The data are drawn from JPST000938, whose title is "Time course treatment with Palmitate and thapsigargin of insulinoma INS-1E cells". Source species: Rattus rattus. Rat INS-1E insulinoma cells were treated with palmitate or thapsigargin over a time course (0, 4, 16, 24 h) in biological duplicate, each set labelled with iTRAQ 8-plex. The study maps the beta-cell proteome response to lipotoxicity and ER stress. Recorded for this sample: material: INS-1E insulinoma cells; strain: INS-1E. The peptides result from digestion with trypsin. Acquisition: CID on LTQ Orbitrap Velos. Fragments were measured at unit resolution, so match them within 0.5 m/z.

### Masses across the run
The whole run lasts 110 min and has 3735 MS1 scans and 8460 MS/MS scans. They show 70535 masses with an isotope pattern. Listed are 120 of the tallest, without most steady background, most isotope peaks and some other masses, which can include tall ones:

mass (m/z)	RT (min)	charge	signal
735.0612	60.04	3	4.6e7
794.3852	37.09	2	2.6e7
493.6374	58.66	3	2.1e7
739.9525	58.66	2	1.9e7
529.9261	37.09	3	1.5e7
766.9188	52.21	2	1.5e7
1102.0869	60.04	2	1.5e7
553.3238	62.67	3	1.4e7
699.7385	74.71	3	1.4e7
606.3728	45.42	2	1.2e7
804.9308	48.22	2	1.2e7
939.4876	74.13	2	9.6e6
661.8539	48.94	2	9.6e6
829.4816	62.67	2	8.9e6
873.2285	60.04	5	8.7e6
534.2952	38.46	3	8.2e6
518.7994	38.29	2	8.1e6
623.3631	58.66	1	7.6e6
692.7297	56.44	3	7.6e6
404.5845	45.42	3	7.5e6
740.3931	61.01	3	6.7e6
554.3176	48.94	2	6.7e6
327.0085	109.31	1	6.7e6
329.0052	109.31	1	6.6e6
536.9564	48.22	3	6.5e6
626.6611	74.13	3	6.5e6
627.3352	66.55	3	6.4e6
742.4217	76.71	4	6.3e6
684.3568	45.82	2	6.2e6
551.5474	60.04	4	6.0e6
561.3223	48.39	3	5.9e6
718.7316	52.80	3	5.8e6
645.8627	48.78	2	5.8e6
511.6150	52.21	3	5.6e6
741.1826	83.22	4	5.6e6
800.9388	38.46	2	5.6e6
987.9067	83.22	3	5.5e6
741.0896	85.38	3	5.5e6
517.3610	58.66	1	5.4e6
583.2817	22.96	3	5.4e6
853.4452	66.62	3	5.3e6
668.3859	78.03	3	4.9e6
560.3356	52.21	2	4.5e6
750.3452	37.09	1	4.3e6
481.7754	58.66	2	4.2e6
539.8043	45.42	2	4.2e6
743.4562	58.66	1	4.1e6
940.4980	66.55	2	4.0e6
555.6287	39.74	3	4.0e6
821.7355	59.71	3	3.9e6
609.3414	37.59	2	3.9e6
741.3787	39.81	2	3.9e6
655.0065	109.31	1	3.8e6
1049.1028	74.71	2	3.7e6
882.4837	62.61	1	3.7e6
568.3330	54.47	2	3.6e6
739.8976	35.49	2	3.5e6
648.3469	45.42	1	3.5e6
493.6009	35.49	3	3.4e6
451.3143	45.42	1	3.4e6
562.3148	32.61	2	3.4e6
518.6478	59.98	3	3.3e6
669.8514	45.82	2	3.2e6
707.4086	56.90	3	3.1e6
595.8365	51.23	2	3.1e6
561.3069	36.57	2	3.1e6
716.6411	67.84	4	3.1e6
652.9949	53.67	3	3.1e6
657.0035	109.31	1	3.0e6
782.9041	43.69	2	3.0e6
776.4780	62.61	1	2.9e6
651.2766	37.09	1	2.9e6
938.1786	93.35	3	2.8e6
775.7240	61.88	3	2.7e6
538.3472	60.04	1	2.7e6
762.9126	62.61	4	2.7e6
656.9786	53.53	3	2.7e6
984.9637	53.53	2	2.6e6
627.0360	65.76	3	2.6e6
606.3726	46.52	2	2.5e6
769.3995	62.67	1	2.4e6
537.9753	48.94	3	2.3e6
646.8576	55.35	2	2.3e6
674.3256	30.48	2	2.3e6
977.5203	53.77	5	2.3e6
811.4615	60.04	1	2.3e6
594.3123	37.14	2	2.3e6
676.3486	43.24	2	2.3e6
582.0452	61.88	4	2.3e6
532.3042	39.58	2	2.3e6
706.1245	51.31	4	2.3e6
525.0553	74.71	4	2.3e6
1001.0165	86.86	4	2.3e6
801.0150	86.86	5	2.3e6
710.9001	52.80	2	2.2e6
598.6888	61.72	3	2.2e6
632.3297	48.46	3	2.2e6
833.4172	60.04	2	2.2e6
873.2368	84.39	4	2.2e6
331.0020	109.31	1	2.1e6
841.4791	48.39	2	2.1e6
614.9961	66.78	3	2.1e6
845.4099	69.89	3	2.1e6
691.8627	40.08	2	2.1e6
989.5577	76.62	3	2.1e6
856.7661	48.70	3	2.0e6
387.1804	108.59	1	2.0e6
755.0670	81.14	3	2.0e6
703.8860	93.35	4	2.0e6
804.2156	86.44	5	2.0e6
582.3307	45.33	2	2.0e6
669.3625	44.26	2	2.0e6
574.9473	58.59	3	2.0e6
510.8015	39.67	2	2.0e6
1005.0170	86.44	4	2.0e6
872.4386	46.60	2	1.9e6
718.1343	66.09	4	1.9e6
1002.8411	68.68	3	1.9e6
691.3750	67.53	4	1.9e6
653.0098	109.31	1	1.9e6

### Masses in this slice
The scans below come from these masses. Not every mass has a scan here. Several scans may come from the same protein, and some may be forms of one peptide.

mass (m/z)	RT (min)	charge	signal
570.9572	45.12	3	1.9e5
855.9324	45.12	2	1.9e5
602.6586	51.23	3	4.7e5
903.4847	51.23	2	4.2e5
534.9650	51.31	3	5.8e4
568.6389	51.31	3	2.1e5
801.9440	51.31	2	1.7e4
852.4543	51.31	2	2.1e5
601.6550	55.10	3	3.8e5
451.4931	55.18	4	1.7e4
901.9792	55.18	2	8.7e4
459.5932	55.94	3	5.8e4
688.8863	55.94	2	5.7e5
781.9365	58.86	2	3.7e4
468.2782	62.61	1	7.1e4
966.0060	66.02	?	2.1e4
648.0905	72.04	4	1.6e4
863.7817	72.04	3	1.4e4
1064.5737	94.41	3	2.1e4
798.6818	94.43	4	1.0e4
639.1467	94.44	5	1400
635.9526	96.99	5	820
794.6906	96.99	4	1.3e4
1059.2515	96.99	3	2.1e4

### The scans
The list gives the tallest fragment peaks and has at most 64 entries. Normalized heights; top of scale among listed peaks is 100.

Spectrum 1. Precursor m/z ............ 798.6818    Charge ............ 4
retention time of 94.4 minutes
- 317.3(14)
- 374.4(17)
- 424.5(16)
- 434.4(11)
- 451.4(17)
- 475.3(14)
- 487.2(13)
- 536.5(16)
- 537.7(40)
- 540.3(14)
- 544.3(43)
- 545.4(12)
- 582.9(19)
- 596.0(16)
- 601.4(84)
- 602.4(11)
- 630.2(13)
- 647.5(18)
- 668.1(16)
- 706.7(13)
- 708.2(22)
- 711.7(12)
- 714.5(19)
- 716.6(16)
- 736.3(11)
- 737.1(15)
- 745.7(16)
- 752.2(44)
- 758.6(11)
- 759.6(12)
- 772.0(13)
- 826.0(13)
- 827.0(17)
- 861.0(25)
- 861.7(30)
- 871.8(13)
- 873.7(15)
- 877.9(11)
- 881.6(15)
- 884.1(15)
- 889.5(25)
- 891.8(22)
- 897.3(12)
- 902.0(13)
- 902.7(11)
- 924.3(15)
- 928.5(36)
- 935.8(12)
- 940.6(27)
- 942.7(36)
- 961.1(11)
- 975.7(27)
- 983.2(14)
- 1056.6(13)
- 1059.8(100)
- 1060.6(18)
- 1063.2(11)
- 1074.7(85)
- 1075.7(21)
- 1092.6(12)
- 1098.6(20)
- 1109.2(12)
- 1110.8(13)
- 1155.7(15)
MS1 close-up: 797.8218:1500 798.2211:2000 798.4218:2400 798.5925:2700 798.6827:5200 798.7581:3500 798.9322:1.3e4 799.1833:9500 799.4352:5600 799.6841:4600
Annotated peaks: 317.3 (y3 +AAR), 374.4 (y4 +G), 487.2 (y5 +L), 544.3 (y6 +G), 601.4 (y7 +G), 714.5 (y8 +I), 942.7 (y10 +EV), 708.2 (y14 2+), 772.0 (y16 2+ +AG), 1059.8 (y21 2+), 1109.2 (y22 2+ +V), 475.3 (b2 +[iTRAQ8plex]-AV), 647.5 (b4 +AT), 975.7 (b7 +EAQ), 1074.7 (b8 +V), 752.2 (b12 2+), 861.0 (b14 2+ +M[Oxidation]A), 889.5 (b15 2+ +G), 1056.6 (b8-H2O), 545.4 (y6 isotope), 602.4 (y7 isotope), 1075.7 (b8 isotope)
First choice: [iTRAQ8plex]-AVATEAQVPFLAM[Oxidation]AGPEFVEVIGGLGAAR (prob. 99%)
From: Mitochondrial inner membrane m-AAA protease component paraplegin (Spg7, Q7TT47, Rattus norvegicus)

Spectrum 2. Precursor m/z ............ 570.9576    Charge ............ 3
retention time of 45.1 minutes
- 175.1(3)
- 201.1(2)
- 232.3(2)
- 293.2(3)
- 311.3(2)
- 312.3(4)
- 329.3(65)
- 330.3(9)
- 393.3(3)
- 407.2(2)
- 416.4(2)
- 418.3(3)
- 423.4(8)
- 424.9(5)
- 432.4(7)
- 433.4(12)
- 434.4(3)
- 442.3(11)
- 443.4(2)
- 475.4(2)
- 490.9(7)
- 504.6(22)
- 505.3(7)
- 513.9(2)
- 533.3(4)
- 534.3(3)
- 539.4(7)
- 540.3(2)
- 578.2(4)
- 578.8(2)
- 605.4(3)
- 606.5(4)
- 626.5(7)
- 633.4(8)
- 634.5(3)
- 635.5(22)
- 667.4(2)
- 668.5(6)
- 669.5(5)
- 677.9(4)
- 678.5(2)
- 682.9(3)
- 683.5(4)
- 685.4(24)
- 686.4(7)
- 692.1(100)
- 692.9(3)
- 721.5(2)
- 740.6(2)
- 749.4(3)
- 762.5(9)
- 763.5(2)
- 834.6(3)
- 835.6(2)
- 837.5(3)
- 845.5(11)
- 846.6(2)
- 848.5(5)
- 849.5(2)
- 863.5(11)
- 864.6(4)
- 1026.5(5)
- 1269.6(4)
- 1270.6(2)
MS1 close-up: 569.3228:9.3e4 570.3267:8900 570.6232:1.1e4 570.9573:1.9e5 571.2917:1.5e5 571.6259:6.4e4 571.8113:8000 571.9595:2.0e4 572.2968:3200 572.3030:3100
Annotated peaks: 175.1 (y1 +R), 232.3 (y2 +G), 329.3 (y3 +P), 442.3 (y4 +I), 685.4 (y6 +EN), 848.5 (y7 +Y), 424.9 (y7 2+), 475.4 (y8 2+ +T), 433.4 (b1 +[iTRAQ8plex]-Q), 633.4 (b3 +AE), 762.5 (b4 +E), 863.5 (b5 +T), 1026.5 (b6 +Y), 513.9 (b6 2+), 1269.6 (b8 +EN), 635.5 (b8 2+), 692.1 (b9 2+ +I), 312.3 (y3-NH3), 539.4 (y5-NH3), 845.5 (b5-H2O), 423.4 (b5-H2O 2+), 682.9 (b9-H2O 2+), 605.4 (a3), 434.4 (b1 isotope), 443.4 (y4 isotope), 540.3 (y5-NH3 isotope), 634.5 (b3 isotope), 686.4 (y6 isotope), 763.5 (b4 isotope), 849.5 (y7 isotope), 864.6 (b5 isotope), 1270.6 (b8 isotope)
First choice: [iTRAQ8plex]-QAEETYENIPGR (prob. 99%)
From: Importin 5 (Ipo5, A0ABK0LAL4, Rattus norvegicus)

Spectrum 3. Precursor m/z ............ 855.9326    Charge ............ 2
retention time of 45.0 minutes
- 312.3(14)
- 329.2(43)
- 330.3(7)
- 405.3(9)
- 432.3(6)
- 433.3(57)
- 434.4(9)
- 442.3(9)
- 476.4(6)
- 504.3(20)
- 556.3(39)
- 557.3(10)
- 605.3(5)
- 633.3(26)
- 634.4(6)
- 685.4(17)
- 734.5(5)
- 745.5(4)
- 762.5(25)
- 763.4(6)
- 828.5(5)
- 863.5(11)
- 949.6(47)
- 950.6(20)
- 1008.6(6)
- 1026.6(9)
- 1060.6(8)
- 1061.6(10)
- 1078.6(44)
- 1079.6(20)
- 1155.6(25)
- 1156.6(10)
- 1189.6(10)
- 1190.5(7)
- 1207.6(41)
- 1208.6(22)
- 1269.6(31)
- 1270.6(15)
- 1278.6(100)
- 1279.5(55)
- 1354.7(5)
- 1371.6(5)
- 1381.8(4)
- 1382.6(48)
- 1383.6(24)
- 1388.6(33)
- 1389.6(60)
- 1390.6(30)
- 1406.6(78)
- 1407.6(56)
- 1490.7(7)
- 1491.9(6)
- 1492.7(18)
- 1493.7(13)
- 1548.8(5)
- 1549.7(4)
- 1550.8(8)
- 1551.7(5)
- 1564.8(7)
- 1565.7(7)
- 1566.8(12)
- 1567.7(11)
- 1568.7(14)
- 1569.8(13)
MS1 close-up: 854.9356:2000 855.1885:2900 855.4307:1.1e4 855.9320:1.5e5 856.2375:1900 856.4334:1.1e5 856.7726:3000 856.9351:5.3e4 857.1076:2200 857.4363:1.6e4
Same neutral mass as scan 2, at another charge and at about the same time. The peaks in common include scan 2's b3, b4, b5, b6, b8, y3, y4 and y6.
Annotated peaks: 329.2 (y3 +PGR), 442.3 (y4 +I), 556.3 (y5 +N), 685.4 (y6 +E), 949.6 (y8 +TY), 1078.6 (y9 +E), 1207.6 (y10 +E), 1278.6 (y11 +A), 433.3 (b1 +[iTRAQ8plex]-Q), 504.3 (b2 +A), 633.3 (b3 +E), 762.5 (b4 +E), 863.5 (b5 +T), 1026.6 (b6 +Y), 1155.6 (b7 +E), 1269.6 (b8 +N), 1382.6 (b9 +I), 1060.6 (y9-H2O), 1189.6 (y10-H2O), 745.5 (b4-NH3), 1008.6 (b6-H2O), 405.3 (a1), 476.4 (a2), 605.3 (a3), 734.5 (a4), 1354.7 (a9), 434.4 (b1 isotope), 557.3 (y5 isotope), 634.4 (b3 isotope), 763.4 (b4 isotope), 950.6 (y8 isotope), 1079.6 (y9 isotope), 1156.6 (b7 isotope), 1208.6 (y10 isotope), 1270.6 (b8 isotope), 1279.5 (y11 isotope), 1383.6 (b9 isotope)
First choice: [iTRAQ8plex]-QAEETYENIPGR (prob. 99%)
From: Importin 5 (Ipo5, A0ABK0LAL4, Rattus norvegicus)

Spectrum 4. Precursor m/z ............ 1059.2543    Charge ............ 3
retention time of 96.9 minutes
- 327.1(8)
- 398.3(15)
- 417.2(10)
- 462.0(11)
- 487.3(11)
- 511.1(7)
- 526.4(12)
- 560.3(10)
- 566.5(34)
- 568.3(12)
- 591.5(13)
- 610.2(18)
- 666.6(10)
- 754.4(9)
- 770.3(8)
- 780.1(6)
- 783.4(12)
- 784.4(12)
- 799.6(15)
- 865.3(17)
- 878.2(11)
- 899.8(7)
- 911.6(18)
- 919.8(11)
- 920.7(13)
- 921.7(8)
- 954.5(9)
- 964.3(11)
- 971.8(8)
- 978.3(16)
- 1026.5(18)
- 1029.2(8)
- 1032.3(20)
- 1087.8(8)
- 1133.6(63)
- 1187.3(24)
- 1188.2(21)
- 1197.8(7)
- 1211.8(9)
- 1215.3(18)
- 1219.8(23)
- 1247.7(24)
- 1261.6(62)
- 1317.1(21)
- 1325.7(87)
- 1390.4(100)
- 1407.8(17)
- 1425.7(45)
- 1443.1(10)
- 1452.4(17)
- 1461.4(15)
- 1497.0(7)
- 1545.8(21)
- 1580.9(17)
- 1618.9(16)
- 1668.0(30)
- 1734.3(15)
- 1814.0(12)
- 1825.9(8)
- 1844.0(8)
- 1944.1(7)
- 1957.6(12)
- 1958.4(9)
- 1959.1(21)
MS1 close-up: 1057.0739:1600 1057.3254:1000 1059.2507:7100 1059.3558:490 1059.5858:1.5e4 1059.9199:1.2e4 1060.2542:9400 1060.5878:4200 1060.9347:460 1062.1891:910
Annotated peaks: 919.8 (y5), 566.5 (y7 2+ +PD), 610.2 (y8 2+ +S), 666.6 (y9 2+ +L), 780.1 (y11 2+ +NL), 865.3 (y13 2+ +LG), 978.3 (y15 2+ +LL), 1133.6 (y17 2+ +FY), 1261.6 (y19 2+ +QQ), 1325.7 (y20 2+ +Q), 1425.7 (y22 2+ +AE), 327.1 (b4), 398.3 (b5 +A), 783.4 (b8 +EQQ), 911.6 (b9 +Q)
First choice: [Acetyl]-AAAAAEQQQFYLLLGNLLSPDNVVRK[iTRAQ8plex] (prob. 99%)
From: Importin 5 (Ipo5, A0ABK0LAL4, Rattus norvegicus)

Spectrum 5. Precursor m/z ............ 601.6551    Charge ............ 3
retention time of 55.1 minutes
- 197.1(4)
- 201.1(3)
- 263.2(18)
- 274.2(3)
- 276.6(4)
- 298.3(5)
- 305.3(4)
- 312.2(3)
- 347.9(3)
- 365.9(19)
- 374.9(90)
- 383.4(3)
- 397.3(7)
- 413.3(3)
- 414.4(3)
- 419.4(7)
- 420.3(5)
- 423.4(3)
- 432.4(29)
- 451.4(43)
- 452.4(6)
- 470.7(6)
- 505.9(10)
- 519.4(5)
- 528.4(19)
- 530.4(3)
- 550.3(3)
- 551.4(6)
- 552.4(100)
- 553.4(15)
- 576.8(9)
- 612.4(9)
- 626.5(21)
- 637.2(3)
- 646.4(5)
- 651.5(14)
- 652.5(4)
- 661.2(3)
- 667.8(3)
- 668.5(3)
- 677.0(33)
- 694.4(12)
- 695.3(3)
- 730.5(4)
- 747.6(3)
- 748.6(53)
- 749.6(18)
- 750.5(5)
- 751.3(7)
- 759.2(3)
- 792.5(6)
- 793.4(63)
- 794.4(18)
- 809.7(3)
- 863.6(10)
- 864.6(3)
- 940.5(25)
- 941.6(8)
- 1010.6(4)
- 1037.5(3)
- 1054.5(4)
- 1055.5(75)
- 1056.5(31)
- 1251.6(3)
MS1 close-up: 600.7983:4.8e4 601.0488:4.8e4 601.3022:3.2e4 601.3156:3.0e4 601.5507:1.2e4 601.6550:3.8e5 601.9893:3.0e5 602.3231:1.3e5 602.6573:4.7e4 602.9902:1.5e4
Annotated peaks: 451.4 (y1 +K[iTRAQ8plex]), 552.4 (y2 +T), 651.5 (y3 +V), 748.6 (y4 +P), 374.9 (y4 2+), 863.6 (y5 +D), 432.4 (y5 2+), 1010.6 (y6 +F), 505.9 (y6 2+), 419.4 (b1 +[iTRAQ8plex]-N), 694.4 (b3 +C[Carbamidomethyl]D), 793.4 (b4 +V), 940.5 (b5 +F), 470.7 (b5 2+), 1055.5 (b6 +D), 528.4 (b6 2+), 576.8 (b7 2+ +P), 1251.6 (b8 +V), 626.5 (b8 2+), 677.0 (b9 2+ +T), 730.5 (y4-H2O), 1037.5 (b6-H2O), 519.4 (b6-H2O 2+), 551.4 (a2), 452.4 (y1 isotope), 553.4 (y2 isotope), 652.5 (y3 isotope), 695.3 (b3 isotope), 749.6 (y4 isotope), 794.4 (b4 isotope), 864.6 (y5 isotope), 941.6 (b5 isotope), 1056.5 (b6 isotope)
First choice: [iTRAQ8plex]-NC[Carbamidomethyl]DVFDPVTK[iTRAQ8plex] (prob. 99%)
From: Influenza virus NS1A binding protein (Predicted), isoform CRA_b (Ivns1abp, A6ICS0, Rattus norvegicus)

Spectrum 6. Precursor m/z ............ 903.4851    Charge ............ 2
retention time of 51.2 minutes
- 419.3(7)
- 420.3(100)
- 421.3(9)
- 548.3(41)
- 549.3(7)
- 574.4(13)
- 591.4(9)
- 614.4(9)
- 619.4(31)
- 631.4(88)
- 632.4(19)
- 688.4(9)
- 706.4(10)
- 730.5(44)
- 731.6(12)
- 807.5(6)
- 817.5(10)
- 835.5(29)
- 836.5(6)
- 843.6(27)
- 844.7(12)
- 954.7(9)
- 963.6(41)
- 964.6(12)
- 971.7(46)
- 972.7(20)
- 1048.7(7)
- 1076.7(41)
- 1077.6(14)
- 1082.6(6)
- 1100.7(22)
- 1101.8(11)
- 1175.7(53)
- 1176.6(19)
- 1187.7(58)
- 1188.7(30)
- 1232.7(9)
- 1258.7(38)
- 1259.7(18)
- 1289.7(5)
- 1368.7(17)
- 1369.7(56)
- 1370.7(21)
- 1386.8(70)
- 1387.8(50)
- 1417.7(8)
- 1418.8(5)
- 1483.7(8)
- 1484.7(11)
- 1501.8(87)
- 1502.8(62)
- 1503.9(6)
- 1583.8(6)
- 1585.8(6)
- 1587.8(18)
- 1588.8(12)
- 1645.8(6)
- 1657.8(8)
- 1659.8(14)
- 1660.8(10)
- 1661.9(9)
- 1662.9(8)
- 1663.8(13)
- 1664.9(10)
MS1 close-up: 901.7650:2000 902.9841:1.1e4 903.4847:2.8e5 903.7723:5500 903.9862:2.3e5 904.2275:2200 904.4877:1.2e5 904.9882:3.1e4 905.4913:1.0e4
Annotated peaks: 574.4 (y5), 631.4 (y6 +G), 730.5 (y7 +V), 843.6 (y8 +L), 971.7 (y9 +Q), 1100.7 (y10 +E), 1187.7 (y11 +S), 1258.7 (y12 +A), 1386.8 (y13 +Q), 420.3 (b1 +[iTRAQ8plex]-D), 548.3 (b2 +Q), 619.4 (b3 +A), 706.4 (b4 +S), 835.5 (b5 +E), 963.6 (b6 +Q), 1076.7 (b7 +L), 1175.7 (b8 +V), 1232.7 (b9 +G), 1289.7 (b10 +G), 1417.7 (b11 +Q), 614.4 (y6-NH3), 954.7 (y9-NH3), 1082.6 (y10-H2O), 1368.7 (y13-H2O), 1369.7 (y13-NH3), 688.4 (b4-H2O), 817.5 (b5-H2O), 591.4 (a3), 807.5 (a5), 1048.7 (a7), 421.3 (b1 isotope), 549.3 (b2 isotope), 632.4 (y6 isotope), 731.6 (y7 isotope), 836.5 (b5 isotope), 844.7 (y8 isotope), 964.6 (b6 isotope), 972.7 (y9 isotope), 1077.6 (b7 isotope), 1101.8 (y10 isotope), 1176.6 (b8 isotope), 1188.7 (y11 isotope), 1259.7 (y12 isotope), 1370.7 (y13-NH3 isotope), 1387.8 (y13 isotope), 1418.8 (b11 isotope)
First choice: [iTRAQ8plex]-DQASEQLVGGQLTR (prob. 99%)
From: Mannosyl-oligosaccharide glucosidase (Mogs, O88941, Rattus norvegicus)

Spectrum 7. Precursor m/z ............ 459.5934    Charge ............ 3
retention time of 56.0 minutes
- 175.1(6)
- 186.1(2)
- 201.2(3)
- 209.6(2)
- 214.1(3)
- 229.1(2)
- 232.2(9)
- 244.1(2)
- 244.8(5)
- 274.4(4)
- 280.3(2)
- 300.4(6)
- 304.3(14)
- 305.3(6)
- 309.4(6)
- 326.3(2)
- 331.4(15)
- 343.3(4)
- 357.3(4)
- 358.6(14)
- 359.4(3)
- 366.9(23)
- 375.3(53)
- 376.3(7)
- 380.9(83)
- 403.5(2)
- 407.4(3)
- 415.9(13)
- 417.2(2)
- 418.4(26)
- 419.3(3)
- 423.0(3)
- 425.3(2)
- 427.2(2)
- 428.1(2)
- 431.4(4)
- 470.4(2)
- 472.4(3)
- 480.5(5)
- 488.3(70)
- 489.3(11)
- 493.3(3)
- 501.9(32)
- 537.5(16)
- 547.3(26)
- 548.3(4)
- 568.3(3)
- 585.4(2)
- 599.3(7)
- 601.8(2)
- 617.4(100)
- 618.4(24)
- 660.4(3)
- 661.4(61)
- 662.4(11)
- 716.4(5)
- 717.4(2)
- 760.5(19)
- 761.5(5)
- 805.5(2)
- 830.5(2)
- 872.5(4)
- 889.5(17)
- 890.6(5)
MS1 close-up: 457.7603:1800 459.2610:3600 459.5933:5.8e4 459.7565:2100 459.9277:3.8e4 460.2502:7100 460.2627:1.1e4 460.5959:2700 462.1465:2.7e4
Annotated peaks: 175.1 (y1 +R), 304.3 (y2 +E), 375.3 (y3 +A), 488.3 (y4 +L), 244.8 (y4 2+), 617.4 (y5 +E), 309.4 (y5 2+), 716.4 (y6 +V), 358.6 (y6 2+), 830.5 (y7 +N), 415.9 (y7 2+), 480.5 (y8 2+ +E), 418.4 (b1 +[iTRAQ8plex]-L), 547.3 (b2 +E), 661.4 (b3 +N), 331.4 (b3 2+), 760.5 (b4 +V), 380.9 (b4 2+), 889.5 (b5 +E), 501.9 (b6 2+ +L), 537.5 (b7 2+ +A), 357.3 (y3-H2O), 470.4 (y4-H2O), 599.3 (y5-H2O), 872.5 (b5-NH3), 376.3 (y3 isotope), 419.3 (b1 isotope), 489.3 (y4 isotope), 548.3 (b2 isotope), 618.4 (y5 isotope), 662.4 (b3 isotope), 717.4 (y6 isotope), 761.5 (b4 isotope), 890.6 (b5 isotope)
First choice: [iTRAQ8plex]-LENVELAER (prob. 99%)
From: Taxilin alpha (Txlna, B2GV14, Rattus norvegicus)

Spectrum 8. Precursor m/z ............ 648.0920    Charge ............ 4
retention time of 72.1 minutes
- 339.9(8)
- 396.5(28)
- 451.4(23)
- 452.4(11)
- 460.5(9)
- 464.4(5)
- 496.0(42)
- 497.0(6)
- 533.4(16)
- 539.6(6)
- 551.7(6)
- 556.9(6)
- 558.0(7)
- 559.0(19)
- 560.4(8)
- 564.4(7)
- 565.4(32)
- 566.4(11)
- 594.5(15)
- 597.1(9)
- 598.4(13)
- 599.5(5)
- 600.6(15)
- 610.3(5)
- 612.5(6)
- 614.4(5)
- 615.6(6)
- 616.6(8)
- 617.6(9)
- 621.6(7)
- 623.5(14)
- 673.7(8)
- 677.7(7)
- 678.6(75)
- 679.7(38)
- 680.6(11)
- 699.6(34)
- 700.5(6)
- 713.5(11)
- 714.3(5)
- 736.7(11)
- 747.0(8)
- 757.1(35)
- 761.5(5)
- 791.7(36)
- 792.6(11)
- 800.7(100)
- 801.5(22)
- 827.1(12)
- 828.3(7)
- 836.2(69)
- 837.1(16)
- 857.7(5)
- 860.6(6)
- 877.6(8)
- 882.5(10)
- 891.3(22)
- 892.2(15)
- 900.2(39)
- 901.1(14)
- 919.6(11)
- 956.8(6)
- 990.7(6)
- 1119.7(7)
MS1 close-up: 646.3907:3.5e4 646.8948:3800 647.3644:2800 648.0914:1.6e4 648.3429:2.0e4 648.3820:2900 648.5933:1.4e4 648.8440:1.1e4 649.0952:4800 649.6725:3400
Annotated peaks: 451.4 (y1 +K[iTRAQ8plex]), 598.4 (y2 +F), 713.5 (y3 +D), 556.9 (y6 2+ +M[Oxidation]HD), 621.6 (y7 2+ +E), 699.6 (y9 2+ +VG), 757.1 (y10 2+ +D), 800.7 (y11 2+ +S), 836.2 (y12 2+ +A), 900.2 (y13 2+ +Q), 600.6 (y13 3+), 565.4 (b2 +[iTRAQ8plex]-FI), 678.6 (b3 +L), 339.9 (b3 2+), 791.7 (b4 +I), 396.5 (b4 2+), 919.6 (b5 +Q), 990.7 (b6 +A), 496.0 (b6 2+), 597.1 (b8 2+ +SD), 827.1 (y12-H2O 2+), 566.4 (b2 isotope), 599.5 (y2 isotope), 679.7 (b3 isotope), 714.3 (y3 isotope), 792.6 (b4 isotope)
First choice: [iTRAQ8plex]-FILIQASDVGEM[Oxidation]HDDFK[iTRAQ8plex] (prob. 99%)
From: Gasdermin A (Gsdma, D3ZA32, Rattus norvegicus)

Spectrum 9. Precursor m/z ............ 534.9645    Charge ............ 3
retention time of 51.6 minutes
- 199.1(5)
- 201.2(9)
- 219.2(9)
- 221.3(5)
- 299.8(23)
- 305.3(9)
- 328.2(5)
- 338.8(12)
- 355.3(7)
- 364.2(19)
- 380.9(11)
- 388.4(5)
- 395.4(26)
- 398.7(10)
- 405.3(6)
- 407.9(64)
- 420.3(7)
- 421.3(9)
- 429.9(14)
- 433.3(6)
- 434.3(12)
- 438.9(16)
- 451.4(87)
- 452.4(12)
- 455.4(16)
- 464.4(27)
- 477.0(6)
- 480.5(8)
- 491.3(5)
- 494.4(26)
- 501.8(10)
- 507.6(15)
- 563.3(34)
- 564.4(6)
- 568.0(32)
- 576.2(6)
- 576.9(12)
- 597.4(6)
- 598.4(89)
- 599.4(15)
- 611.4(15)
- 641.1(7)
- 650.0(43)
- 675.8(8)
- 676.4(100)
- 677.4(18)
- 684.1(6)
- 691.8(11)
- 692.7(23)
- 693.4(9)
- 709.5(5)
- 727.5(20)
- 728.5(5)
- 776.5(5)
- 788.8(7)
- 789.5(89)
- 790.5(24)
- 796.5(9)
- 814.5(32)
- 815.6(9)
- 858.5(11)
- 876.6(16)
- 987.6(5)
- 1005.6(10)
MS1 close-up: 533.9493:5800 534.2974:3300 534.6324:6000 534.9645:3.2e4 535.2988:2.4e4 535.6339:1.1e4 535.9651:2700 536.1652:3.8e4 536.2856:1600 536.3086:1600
Annotated peaks: 451.4 (y1 +K[iTRAQ8plex]), 598.4 (y2 +M[Oxidation]), 299.8 (y2 2+), 727.5 (y3 +E), 364.2 (y3 2+), 814.5 (y4 +S), 407.9 (y4 2+), 464.4 (y5 2+ +L), 434.3 (b1 +[iTRAQ8plex]-E), 563.3 (b2 +E), 676.4 (b3 +I), 789.5 (b4 +L), 395.4 (b4 2+), 876.6 (b5 +S), 438.9 (b5 2+), 1005.6 (b6 +E), 433.3 (y1-H2O), 709.5 (y3-H2O), 398.7 (y4-H2O 2+), 455.4 (y5-H2O 2+), 429.9 (b5-H2O 2+), 987.6 (b6-H2O), 494.4 (b6-H2O 2+), 568.0 (b7-H2O 2+), 452.4 (y1 isotope), 564.4 (b2 isotope), 599.4 (y2 isotope), 677.4 (b3 isotope), 728.5 (y3 isotope), 790.5 (b4 isotope), 815.6 (y4 isotope)
First choice: [iTRAQ8plex]-EEILSEM[Oxidation]K[iTRAQ8plex] (prob. 99%)
From: APOBEC1 complementation factor (A1cf, Q923K9, Rattus norvegicus)

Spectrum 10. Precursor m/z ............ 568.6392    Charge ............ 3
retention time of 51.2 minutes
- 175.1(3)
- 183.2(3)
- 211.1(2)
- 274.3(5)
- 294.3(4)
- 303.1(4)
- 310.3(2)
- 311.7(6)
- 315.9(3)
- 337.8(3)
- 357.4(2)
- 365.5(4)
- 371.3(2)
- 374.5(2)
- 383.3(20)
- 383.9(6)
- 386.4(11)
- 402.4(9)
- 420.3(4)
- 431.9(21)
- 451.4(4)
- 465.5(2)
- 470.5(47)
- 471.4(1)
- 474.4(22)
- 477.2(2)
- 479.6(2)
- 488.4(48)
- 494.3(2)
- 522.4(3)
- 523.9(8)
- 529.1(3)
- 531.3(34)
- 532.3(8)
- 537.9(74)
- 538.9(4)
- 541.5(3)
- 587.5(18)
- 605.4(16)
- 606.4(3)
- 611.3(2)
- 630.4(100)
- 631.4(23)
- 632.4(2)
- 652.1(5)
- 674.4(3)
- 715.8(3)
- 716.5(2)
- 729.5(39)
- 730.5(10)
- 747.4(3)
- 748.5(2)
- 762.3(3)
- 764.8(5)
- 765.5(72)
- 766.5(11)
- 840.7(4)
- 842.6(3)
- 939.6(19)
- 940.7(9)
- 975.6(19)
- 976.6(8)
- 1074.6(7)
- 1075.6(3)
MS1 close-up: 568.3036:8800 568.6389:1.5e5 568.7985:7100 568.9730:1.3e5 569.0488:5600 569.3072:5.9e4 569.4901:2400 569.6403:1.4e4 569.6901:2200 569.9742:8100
Annotated peaks: 175.1 (y1 +R), 274.3 (y2 +V), 402.4 (y3 +Q), 531.3 (y4 +E), 630.4 (y5 +V), 315.9 (y5 2+), 729.5 (y6 +V), 365.5 (y6 2+), 842.6 (y7 +L), 939.6 (y8 +P), 470.5 (y8 2+), 420.3 (b1 +[iTRAQ8plex]-D), 605.4 (b3 +GQ), 383.3 (b4 2+ +C[Carbamidomethyl]), 431.9 (b5 2+ +P), 975.6 (b6 +L), 488.4 (b6 2+), 1074.6 (b7 +V), 537.9 (b7 2+), 652.1 (b9 2+ +VE), 747.4 (b4-H2O), 587.5 (b8 2+ or b3-H2O), 765.5 (b11 2+ or b4), 532.3 (y4 isotope), 606.4 (b3 isotope), 631.4 (y5 isotope), 730.5 (y6 isotope), 940.7 (y8 isotope), 976.6 (b6 isotope), 1075.6 (b7 isotope)
First choice: [iTRAQ8plex]-DGQC[Carbamidomethyl]PLVVEQVR (prob. 99%)
From: Leucine rich repeat containing 47 (Lrrc47, F1LT49, Rattus norvegicus)

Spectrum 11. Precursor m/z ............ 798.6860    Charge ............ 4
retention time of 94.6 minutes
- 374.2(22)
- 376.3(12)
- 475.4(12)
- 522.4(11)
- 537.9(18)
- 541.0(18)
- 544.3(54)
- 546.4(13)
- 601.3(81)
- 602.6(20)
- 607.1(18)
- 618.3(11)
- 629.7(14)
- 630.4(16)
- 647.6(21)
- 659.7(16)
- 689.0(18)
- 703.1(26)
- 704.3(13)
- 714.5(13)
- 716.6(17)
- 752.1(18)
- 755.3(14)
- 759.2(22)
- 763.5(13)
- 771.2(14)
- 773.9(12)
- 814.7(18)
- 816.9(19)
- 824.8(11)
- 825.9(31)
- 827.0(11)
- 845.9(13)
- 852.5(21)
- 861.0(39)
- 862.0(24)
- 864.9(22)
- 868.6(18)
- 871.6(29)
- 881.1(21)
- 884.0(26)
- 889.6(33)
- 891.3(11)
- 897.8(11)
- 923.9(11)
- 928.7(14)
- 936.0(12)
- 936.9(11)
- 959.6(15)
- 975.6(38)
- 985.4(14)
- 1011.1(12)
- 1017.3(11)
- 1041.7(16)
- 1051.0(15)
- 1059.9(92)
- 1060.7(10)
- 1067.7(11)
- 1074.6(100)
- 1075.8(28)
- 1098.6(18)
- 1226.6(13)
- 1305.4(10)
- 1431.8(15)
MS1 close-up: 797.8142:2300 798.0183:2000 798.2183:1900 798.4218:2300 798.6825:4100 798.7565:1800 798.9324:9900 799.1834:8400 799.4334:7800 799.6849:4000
Same precursor as scan 1 and at about the same time. Shared peaks include that scan's b8, b14 2+, b15 2+, y4, y6, y7, y8 and y21 2+.
Annotated peaks: 374.2 (y4), 544.3 (y6 +GL), 601.3 (y7 +G), 714.5 (y8 +I), 1041.7 (y11 +VEV), 845.9 (y17 2+), 881.1 (y18 2+ +A), 1011.1 (y20 2+ +FL), 1059.9 (y21 2+ +P), 376.3 (b1 +[iTRAQ8plex]-A), 475.4 (b2 +V), 546.4 (b3 +A), 975.6 (b7), 1074.6 (b8 +V), 1431.8 (b11 +PFL), 861.0 (b14 2+ +AM[Oxidation]A), 889.6 (b15 2+ +G), 1075.8 (b8 isotope)
First choice: [iTRAQ8plex]-AVATEAQVPFLAM[Oxidation]AGPEFVEVIGGLGAAR (prob. 90%)
From: Mitochondrial inner membrane m-AAA protease component paraplegin (Spg7, Q7TT47, Rattus norvegicus)

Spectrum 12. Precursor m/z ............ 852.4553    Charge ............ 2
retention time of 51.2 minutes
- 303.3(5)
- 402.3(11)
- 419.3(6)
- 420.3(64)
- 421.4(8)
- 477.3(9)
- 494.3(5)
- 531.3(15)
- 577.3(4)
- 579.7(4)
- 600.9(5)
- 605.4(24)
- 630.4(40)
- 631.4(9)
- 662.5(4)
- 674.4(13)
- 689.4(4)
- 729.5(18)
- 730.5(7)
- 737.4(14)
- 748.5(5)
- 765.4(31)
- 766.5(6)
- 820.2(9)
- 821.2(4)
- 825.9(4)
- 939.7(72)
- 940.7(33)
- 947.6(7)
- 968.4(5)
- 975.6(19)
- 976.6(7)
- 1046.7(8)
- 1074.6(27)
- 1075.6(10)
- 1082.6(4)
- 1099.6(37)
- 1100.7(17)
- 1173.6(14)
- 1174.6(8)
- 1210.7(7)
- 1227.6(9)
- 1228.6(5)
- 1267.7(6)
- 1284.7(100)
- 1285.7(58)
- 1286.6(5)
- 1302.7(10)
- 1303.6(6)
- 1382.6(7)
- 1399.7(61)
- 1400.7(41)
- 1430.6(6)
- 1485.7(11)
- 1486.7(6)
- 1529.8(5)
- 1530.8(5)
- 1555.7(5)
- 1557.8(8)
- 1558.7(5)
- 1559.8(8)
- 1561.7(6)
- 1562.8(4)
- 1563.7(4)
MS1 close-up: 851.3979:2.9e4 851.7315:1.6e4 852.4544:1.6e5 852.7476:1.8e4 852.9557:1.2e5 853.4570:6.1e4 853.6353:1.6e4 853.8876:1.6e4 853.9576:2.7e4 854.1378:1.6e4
Same neutral mass as scan 10, at another charge and at about the same time. The peaks in common include scan 10's b3, b6, b7, y3, y4, y5, y6 and y8.
Annotated peaks: 402.3 (y3 +QVR), 531.3 (y4 +E), 630.4 (y5 +V), 729.5 (y6 +V), 939.7 (y8 +PL), 1099.6 (y9 +C[Carbamidomethyl]), 1227.6 (y10 +Q), 1284.7 (y11 +G), 420.3 (b1 +[iTRAQ8plex]-D), 477.3 (b2 +G), 605.4 (b3 +Q), 765.4 (b4 +C[Carbamidomethyl]), 975.6 (b6 +PL), 1074.6 (b7 +V), 1173.6 (b8 +V), 1302.7 (b9 +E), 1430.6 (b10 +Q), 1529.8 (b11 +V), 1082.6 (y9-NH3), 1210.7 (y10-NH3), 1267.7 (y11-NH3), 577.3 (a3), 737.4 (a4), 947.6 (a6), 1046.7 (a7), 421.4 (b1 isotope), 631.4 (y5 isotope), 730.5 (y6 isotope), 766.5 (b4 isotope), 940.7 (y8 isotope), 976.6 (b6 isotope), 1075.6 (b7 isotope), 1100.7 (y9 isotope), 1174.6 (b8 isotope), 1228.6 (y10 isotope), 1285.7 (y11 isotope), 1303.6 (b9 isotope), 1530.8 (b11 isotope)
First choice: [iTRAQ8plex]-DGQC[Carbamidomethyl]PLVVEQVR (prob. 99%)
From: Leucine rich repeat containing 47 (Lrrc47, F1LT49, Rattus norvegicus)

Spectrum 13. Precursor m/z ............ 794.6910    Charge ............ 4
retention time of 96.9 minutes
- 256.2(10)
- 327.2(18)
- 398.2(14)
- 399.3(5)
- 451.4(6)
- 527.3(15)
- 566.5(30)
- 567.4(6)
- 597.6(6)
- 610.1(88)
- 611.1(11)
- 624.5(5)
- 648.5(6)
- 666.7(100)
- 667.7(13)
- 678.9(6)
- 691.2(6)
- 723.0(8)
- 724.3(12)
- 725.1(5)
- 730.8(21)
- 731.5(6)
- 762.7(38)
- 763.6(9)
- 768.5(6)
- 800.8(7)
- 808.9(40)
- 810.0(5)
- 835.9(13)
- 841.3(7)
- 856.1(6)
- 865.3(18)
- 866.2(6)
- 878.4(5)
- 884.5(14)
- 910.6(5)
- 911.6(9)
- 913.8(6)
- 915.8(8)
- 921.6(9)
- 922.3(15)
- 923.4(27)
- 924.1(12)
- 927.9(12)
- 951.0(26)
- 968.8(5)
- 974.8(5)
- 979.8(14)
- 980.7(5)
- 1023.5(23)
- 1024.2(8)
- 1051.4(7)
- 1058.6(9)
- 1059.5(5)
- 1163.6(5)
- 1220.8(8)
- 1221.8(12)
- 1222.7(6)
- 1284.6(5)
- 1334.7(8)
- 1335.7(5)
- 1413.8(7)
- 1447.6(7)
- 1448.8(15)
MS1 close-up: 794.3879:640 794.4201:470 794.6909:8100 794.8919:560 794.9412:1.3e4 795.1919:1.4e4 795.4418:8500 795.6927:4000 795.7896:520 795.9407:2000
Same neutral mass as scan 4, in a different charge state and at about the same time. Shared peaks include that scan's b4, b5, b9, y7 2+, y8 2+, y9 2+ and y13 2+.
Annotated peaks: 451.4 (y1 +K[iTRAQ8plex]), 566.5 (y7 2+), 610.1 (y8 2+ +S), 666.7 (y9 2+ +L), 723.0 (y10 2+ +L), 865.3 (y13 2+ +LGN), 921.6 (y14 2+ +L), 256.2 (b3 +[Acetyl]-AAA), 327.2 (b4 +A), 398.2 (b5 +A), 527.3 (b6 +E), 911.6 (b9 +QQQ), 1058.6 (b10 +F), 1334.7 (b12 +YL), 1447.6 (b13 +L), 724.3 (b13 2+), 923.4 (b17 2+), 979.8 (b18 2+ +L), 1023.5 (b19 2+ +S), 856.1 (y13-H2O 2+), 399.3 (b5 isotope), 1059.5 (b10 isotope), 1335.7 (b12 isotope)
First choice: [Acetyl]-AAAAAEQQQFYLLLGNLLSPDNVVRK[iTRAQ8plex] (prob. 99%)
From: Importin 5 (Ipo5, A0ABK0LAL4, Rattus norvegicus)

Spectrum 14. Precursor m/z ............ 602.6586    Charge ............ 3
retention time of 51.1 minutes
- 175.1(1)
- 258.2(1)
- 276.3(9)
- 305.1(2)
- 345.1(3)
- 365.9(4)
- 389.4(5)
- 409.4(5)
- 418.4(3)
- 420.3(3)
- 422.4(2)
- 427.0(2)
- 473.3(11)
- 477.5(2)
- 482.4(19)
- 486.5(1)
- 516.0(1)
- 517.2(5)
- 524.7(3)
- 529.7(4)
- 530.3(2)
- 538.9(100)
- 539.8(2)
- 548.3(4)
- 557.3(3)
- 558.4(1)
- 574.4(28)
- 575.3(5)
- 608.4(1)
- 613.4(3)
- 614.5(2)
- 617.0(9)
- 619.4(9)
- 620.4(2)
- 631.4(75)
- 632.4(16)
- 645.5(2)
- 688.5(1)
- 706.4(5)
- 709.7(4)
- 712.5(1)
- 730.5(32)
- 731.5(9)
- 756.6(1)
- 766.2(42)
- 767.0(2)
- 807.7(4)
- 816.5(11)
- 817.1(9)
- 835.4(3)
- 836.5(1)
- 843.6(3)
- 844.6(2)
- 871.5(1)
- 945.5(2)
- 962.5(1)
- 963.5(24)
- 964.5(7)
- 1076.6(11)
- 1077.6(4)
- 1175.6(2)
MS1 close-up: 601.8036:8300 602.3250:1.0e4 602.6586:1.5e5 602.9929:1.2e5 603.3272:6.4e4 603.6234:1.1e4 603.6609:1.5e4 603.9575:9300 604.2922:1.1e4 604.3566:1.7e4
The same neutral mass as scan 6, in a different charge state and at about the same time. Shared peaks include that scan's b4, b5, b6, b7, y5, y6, y7 and y8.
Annotated peaks: 276.3 (y2 +TR), 389.4 (y3 +L), 517.2 (y4 +Q), 574.4 (y5 +G), 631.4 (y6 +G), 730.5 (y7 +V), 365.9 (y7 2+), 843.6 (y8 +L), 420.3 (b1 +[iTRAQ8plex]-D), 548.3 (b2 +Q), 619.4 (b3 +A), 706.4 (b4 +S), 835.4 (b5 +E), 963.5 (b6 +Q), 482.4 (b6 2+), 1076.6 (b7 +L), 538.9 (b7 2+), 617.0 (b9 2+ +VG), 645.5 (b10 2+ +G), 709.7 (b11 2+ +Q), 766.2 (b12 2+ +L), 816.5 (b13 2+ +T), 557.3 (y5-NH3), 613.4 (y6-H2O), 807.7 (b13-H2O 2+), 558.4 (y5-NH3 isotope), 575.3 (y5 isotope), 620.4 (b3 isotope), 632.4 (y6 isotope), 731.5 (y7 isotope), 836.5 (b5 isotope), 844.6 (y8 isotope), 964.5 (b6 isotope), 1077.6 (b7 isotope)
First choice: [iTRAQ8plex]-DQASEQLVGGQLTR (prob. 99%)
From: Mannosyl-oligosaccharide glucosidase (Mogs, O88941, Rattus norvegicus)

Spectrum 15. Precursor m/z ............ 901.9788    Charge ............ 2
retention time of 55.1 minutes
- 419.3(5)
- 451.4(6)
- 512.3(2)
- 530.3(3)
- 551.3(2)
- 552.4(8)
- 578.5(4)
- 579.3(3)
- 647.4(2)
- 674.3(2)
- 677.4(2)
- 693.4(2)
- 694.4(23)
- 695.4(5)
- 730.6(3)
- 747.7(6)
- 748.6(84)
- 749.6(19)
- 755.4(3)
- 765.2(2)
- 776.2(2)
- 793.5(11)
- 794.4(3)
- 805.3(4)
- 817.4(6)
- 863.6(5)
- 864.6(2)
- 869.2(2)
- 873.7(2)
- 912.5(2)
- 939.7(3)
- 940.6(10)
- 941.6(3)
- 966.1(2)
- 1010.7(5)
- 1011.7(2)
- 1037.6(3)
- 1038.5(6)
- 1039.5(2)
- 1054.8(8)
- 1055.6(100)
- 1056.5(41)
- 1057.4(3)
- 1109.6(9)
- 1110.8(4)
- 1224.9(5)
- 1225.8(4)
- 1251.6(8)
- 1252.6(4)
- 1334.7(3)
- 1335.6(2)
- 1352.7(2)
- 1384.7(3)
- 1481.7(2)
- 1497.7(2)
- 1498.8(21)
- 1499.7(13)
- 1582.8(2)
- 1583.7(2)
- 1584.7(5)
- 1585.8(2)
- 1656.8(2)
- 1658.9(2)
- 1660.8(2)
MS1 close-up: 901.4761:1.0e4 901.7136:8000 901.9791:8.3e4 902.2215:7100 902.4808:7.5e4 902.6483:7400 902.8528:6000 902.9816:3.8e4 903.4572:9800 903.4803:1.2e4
Same neutral mass as scan 5, in a different charge state and at about the same time. Shared peaks include that scan's b5, b6, b8, y1, y2, y4, y5 and y6.
Annotated peaks: 451.4 (y1 +K[iTRAQ8plex]), 552.4 (y2 +T), 748.6 (y4 +PV), 863.6 (y5 +D), 1010.7 (y6 +F), 1109.6 (y7 +V), 1384.7 (y9 +C[Carbamidomethyl]D), 419.3 (b1 +[iTRAQ8plex]-N), 579.3 (b2 +C[Carbamidomethyl]), 694.4 (b3 +D), 793.5 (b4 +V), 940.6 (b5 +F), 1055.6 (b6 +D), 1251.6 (b8 +PV), 1352.7 (b9 +T), 730.6 (y4-H2O), 677.4 (b3-NH3), 1037.6 (b6-H2O), 1038.5 (b6-NH3), 1334.7 (b9-H2O), 551.3 (a2), 912.5 (a5), 695.4 (b3 isotope), 749.6 (y4 isotope), 794.4 (b4 isotope), 864.6 (y5 isotope), 941.6 (b5 isotope), 1011.7 (y6 isotope), 1039.5 (b6-NH3 isotope), 1056.5 (b6 isotope), 1110.8 (y7 isotope), 1252.6 (b8 isotope)
First choice: [iTRAQ8plex]-NC[Carbamidomethyl]DVFDPVTK[iTRAQ8plex] (prob. 99%)
From: Influenza virus NS1A binding protein (Predicted), isoform CRA_b (Ivns1abp, A6ICS0, Rattus norvegicus)

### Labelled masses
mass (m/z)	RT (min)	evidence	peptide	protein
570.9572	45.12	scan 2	[iTRAQ8plex]-QAEETYENIPGR	Ipo5
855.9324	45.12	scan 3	[iTRAQ8plex]-QAEETYENIPGR	Ipo5
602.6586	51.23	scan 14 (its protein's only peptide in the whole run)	[iTRAQ8plex]-DQASEQLVGGQLTR	Mogs (rests on one peptide)
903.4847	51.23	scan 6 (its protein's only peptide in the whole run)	[iTRAQ8plex]-DQASEQLVGGQLTR	Mogs (rests on one peptide)
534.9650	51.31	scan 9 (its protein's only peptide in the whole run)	[iTRAQ8plex]-EEILSEM[Oxidation]K[iTRAQ8plex]	A1cf (rests on one peptide)
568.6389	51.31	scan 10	[iTRAQ8plex]-DGQC[Carbamidomethyl]PLVVEQVR	Lrrc47
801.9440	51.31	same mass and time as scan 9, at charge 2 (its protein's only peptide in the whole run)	[iTRAQ8plex]-EEILSEM[Oxidation]K[iTRAQ8plex]	A1cf (rests on one peptide)
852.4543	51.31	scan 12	[iTRAQ8plex]-DGQC[Carbamidomethyl]PLVVEQVR	Lrrc47
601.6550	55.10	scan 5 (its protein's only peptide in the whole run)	[iTRAQ8plex]-NC[Carbamidomethyl]DVFDPVTK[iTRAQ8plex]	Ivns1abp (rests on one peptide)
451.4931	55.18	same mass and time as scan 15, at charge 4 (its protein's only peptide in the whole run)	[iTRAQ8plex]-NC[Carbamidomethyl]DVFDPVTK[iTRAQ8plex]	Ivns1abp (rests on one peptide)
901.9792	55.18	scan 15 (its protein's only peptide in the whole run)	[iTRAQ8plex]-NC[Carbamidomethyl]DVFDPVTK[iTRAQ8plex]	Ivns1abp (rests on one peptide)
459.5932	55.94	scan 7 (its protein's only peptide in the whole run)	[iTRAQ8plex]-LENVELAER	Txlna (rests on one peptide)
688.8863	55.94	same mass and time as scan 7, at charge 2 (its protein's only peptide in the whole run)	[iTRAQ8plex]-LENVELAER	Txlna (rests on one peptide)
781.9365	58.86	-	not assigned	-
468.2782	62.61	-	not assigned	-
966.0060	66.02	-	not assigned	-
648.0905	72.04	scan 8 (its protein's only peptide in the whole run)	[iTRAQ8plex]-FILIQASDVGEM[Oxidation]HDDFK[iTRAQ8plex]	Gsdma (rests on one peptide)
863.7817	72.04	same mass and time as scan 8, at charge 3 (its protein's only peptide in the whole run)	[iTRAQ8plex]-FILIQASDVGEM[Oxidation]HDDFK[iTRAQ8plex]	Gsdma (rests on one peptide)
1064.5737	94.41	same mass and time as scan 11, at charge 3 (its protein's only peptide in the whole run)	[iTRAQ8plex]-AVATEAQVPFLAM[Oxidation]AGPEFVEVIGGLGAAR	Spg7 (rests on one peptide)
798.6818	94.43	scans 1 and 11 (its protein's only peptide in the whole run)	[iTRAQ8plex]-AVATEAQVPFLAM[Oxidation]AGPEFVEVIGGLGAAR	Spg7 (rests on one peptide)
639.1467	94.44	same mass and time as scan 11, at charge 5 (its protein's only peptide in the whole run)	[iTRAQ8plex]-AVATEAQVPFLAM[Oxidation]AGPEFVEVIGGLGAAR	Spg7 (rests on one peptide)
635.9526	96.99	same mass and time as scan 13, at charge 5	[Acetyl]-AAAAAEQQQFYLLLGNLLSPDNVVRK[iTRAQ8plex]	Ipo5
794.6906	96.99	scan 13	[Acetyl]-AAAAAEQQQFYLLLGNLLSPDNVVRK[iTRAQ8plex]	Ipo5
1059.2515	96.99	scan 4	[Acetyl]-AAAAAEQQQFYLLLGNLLSPDNVVRK[iTRAQ8plex]	Ipo5

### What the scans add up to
- Scans 2, 3, 4 and 13: 2 peptides of Importin 5 (Ipo5, A0ABK0LAL4, Rattus norvegicus). These scans cover residues 147-184 of its 1242 residues.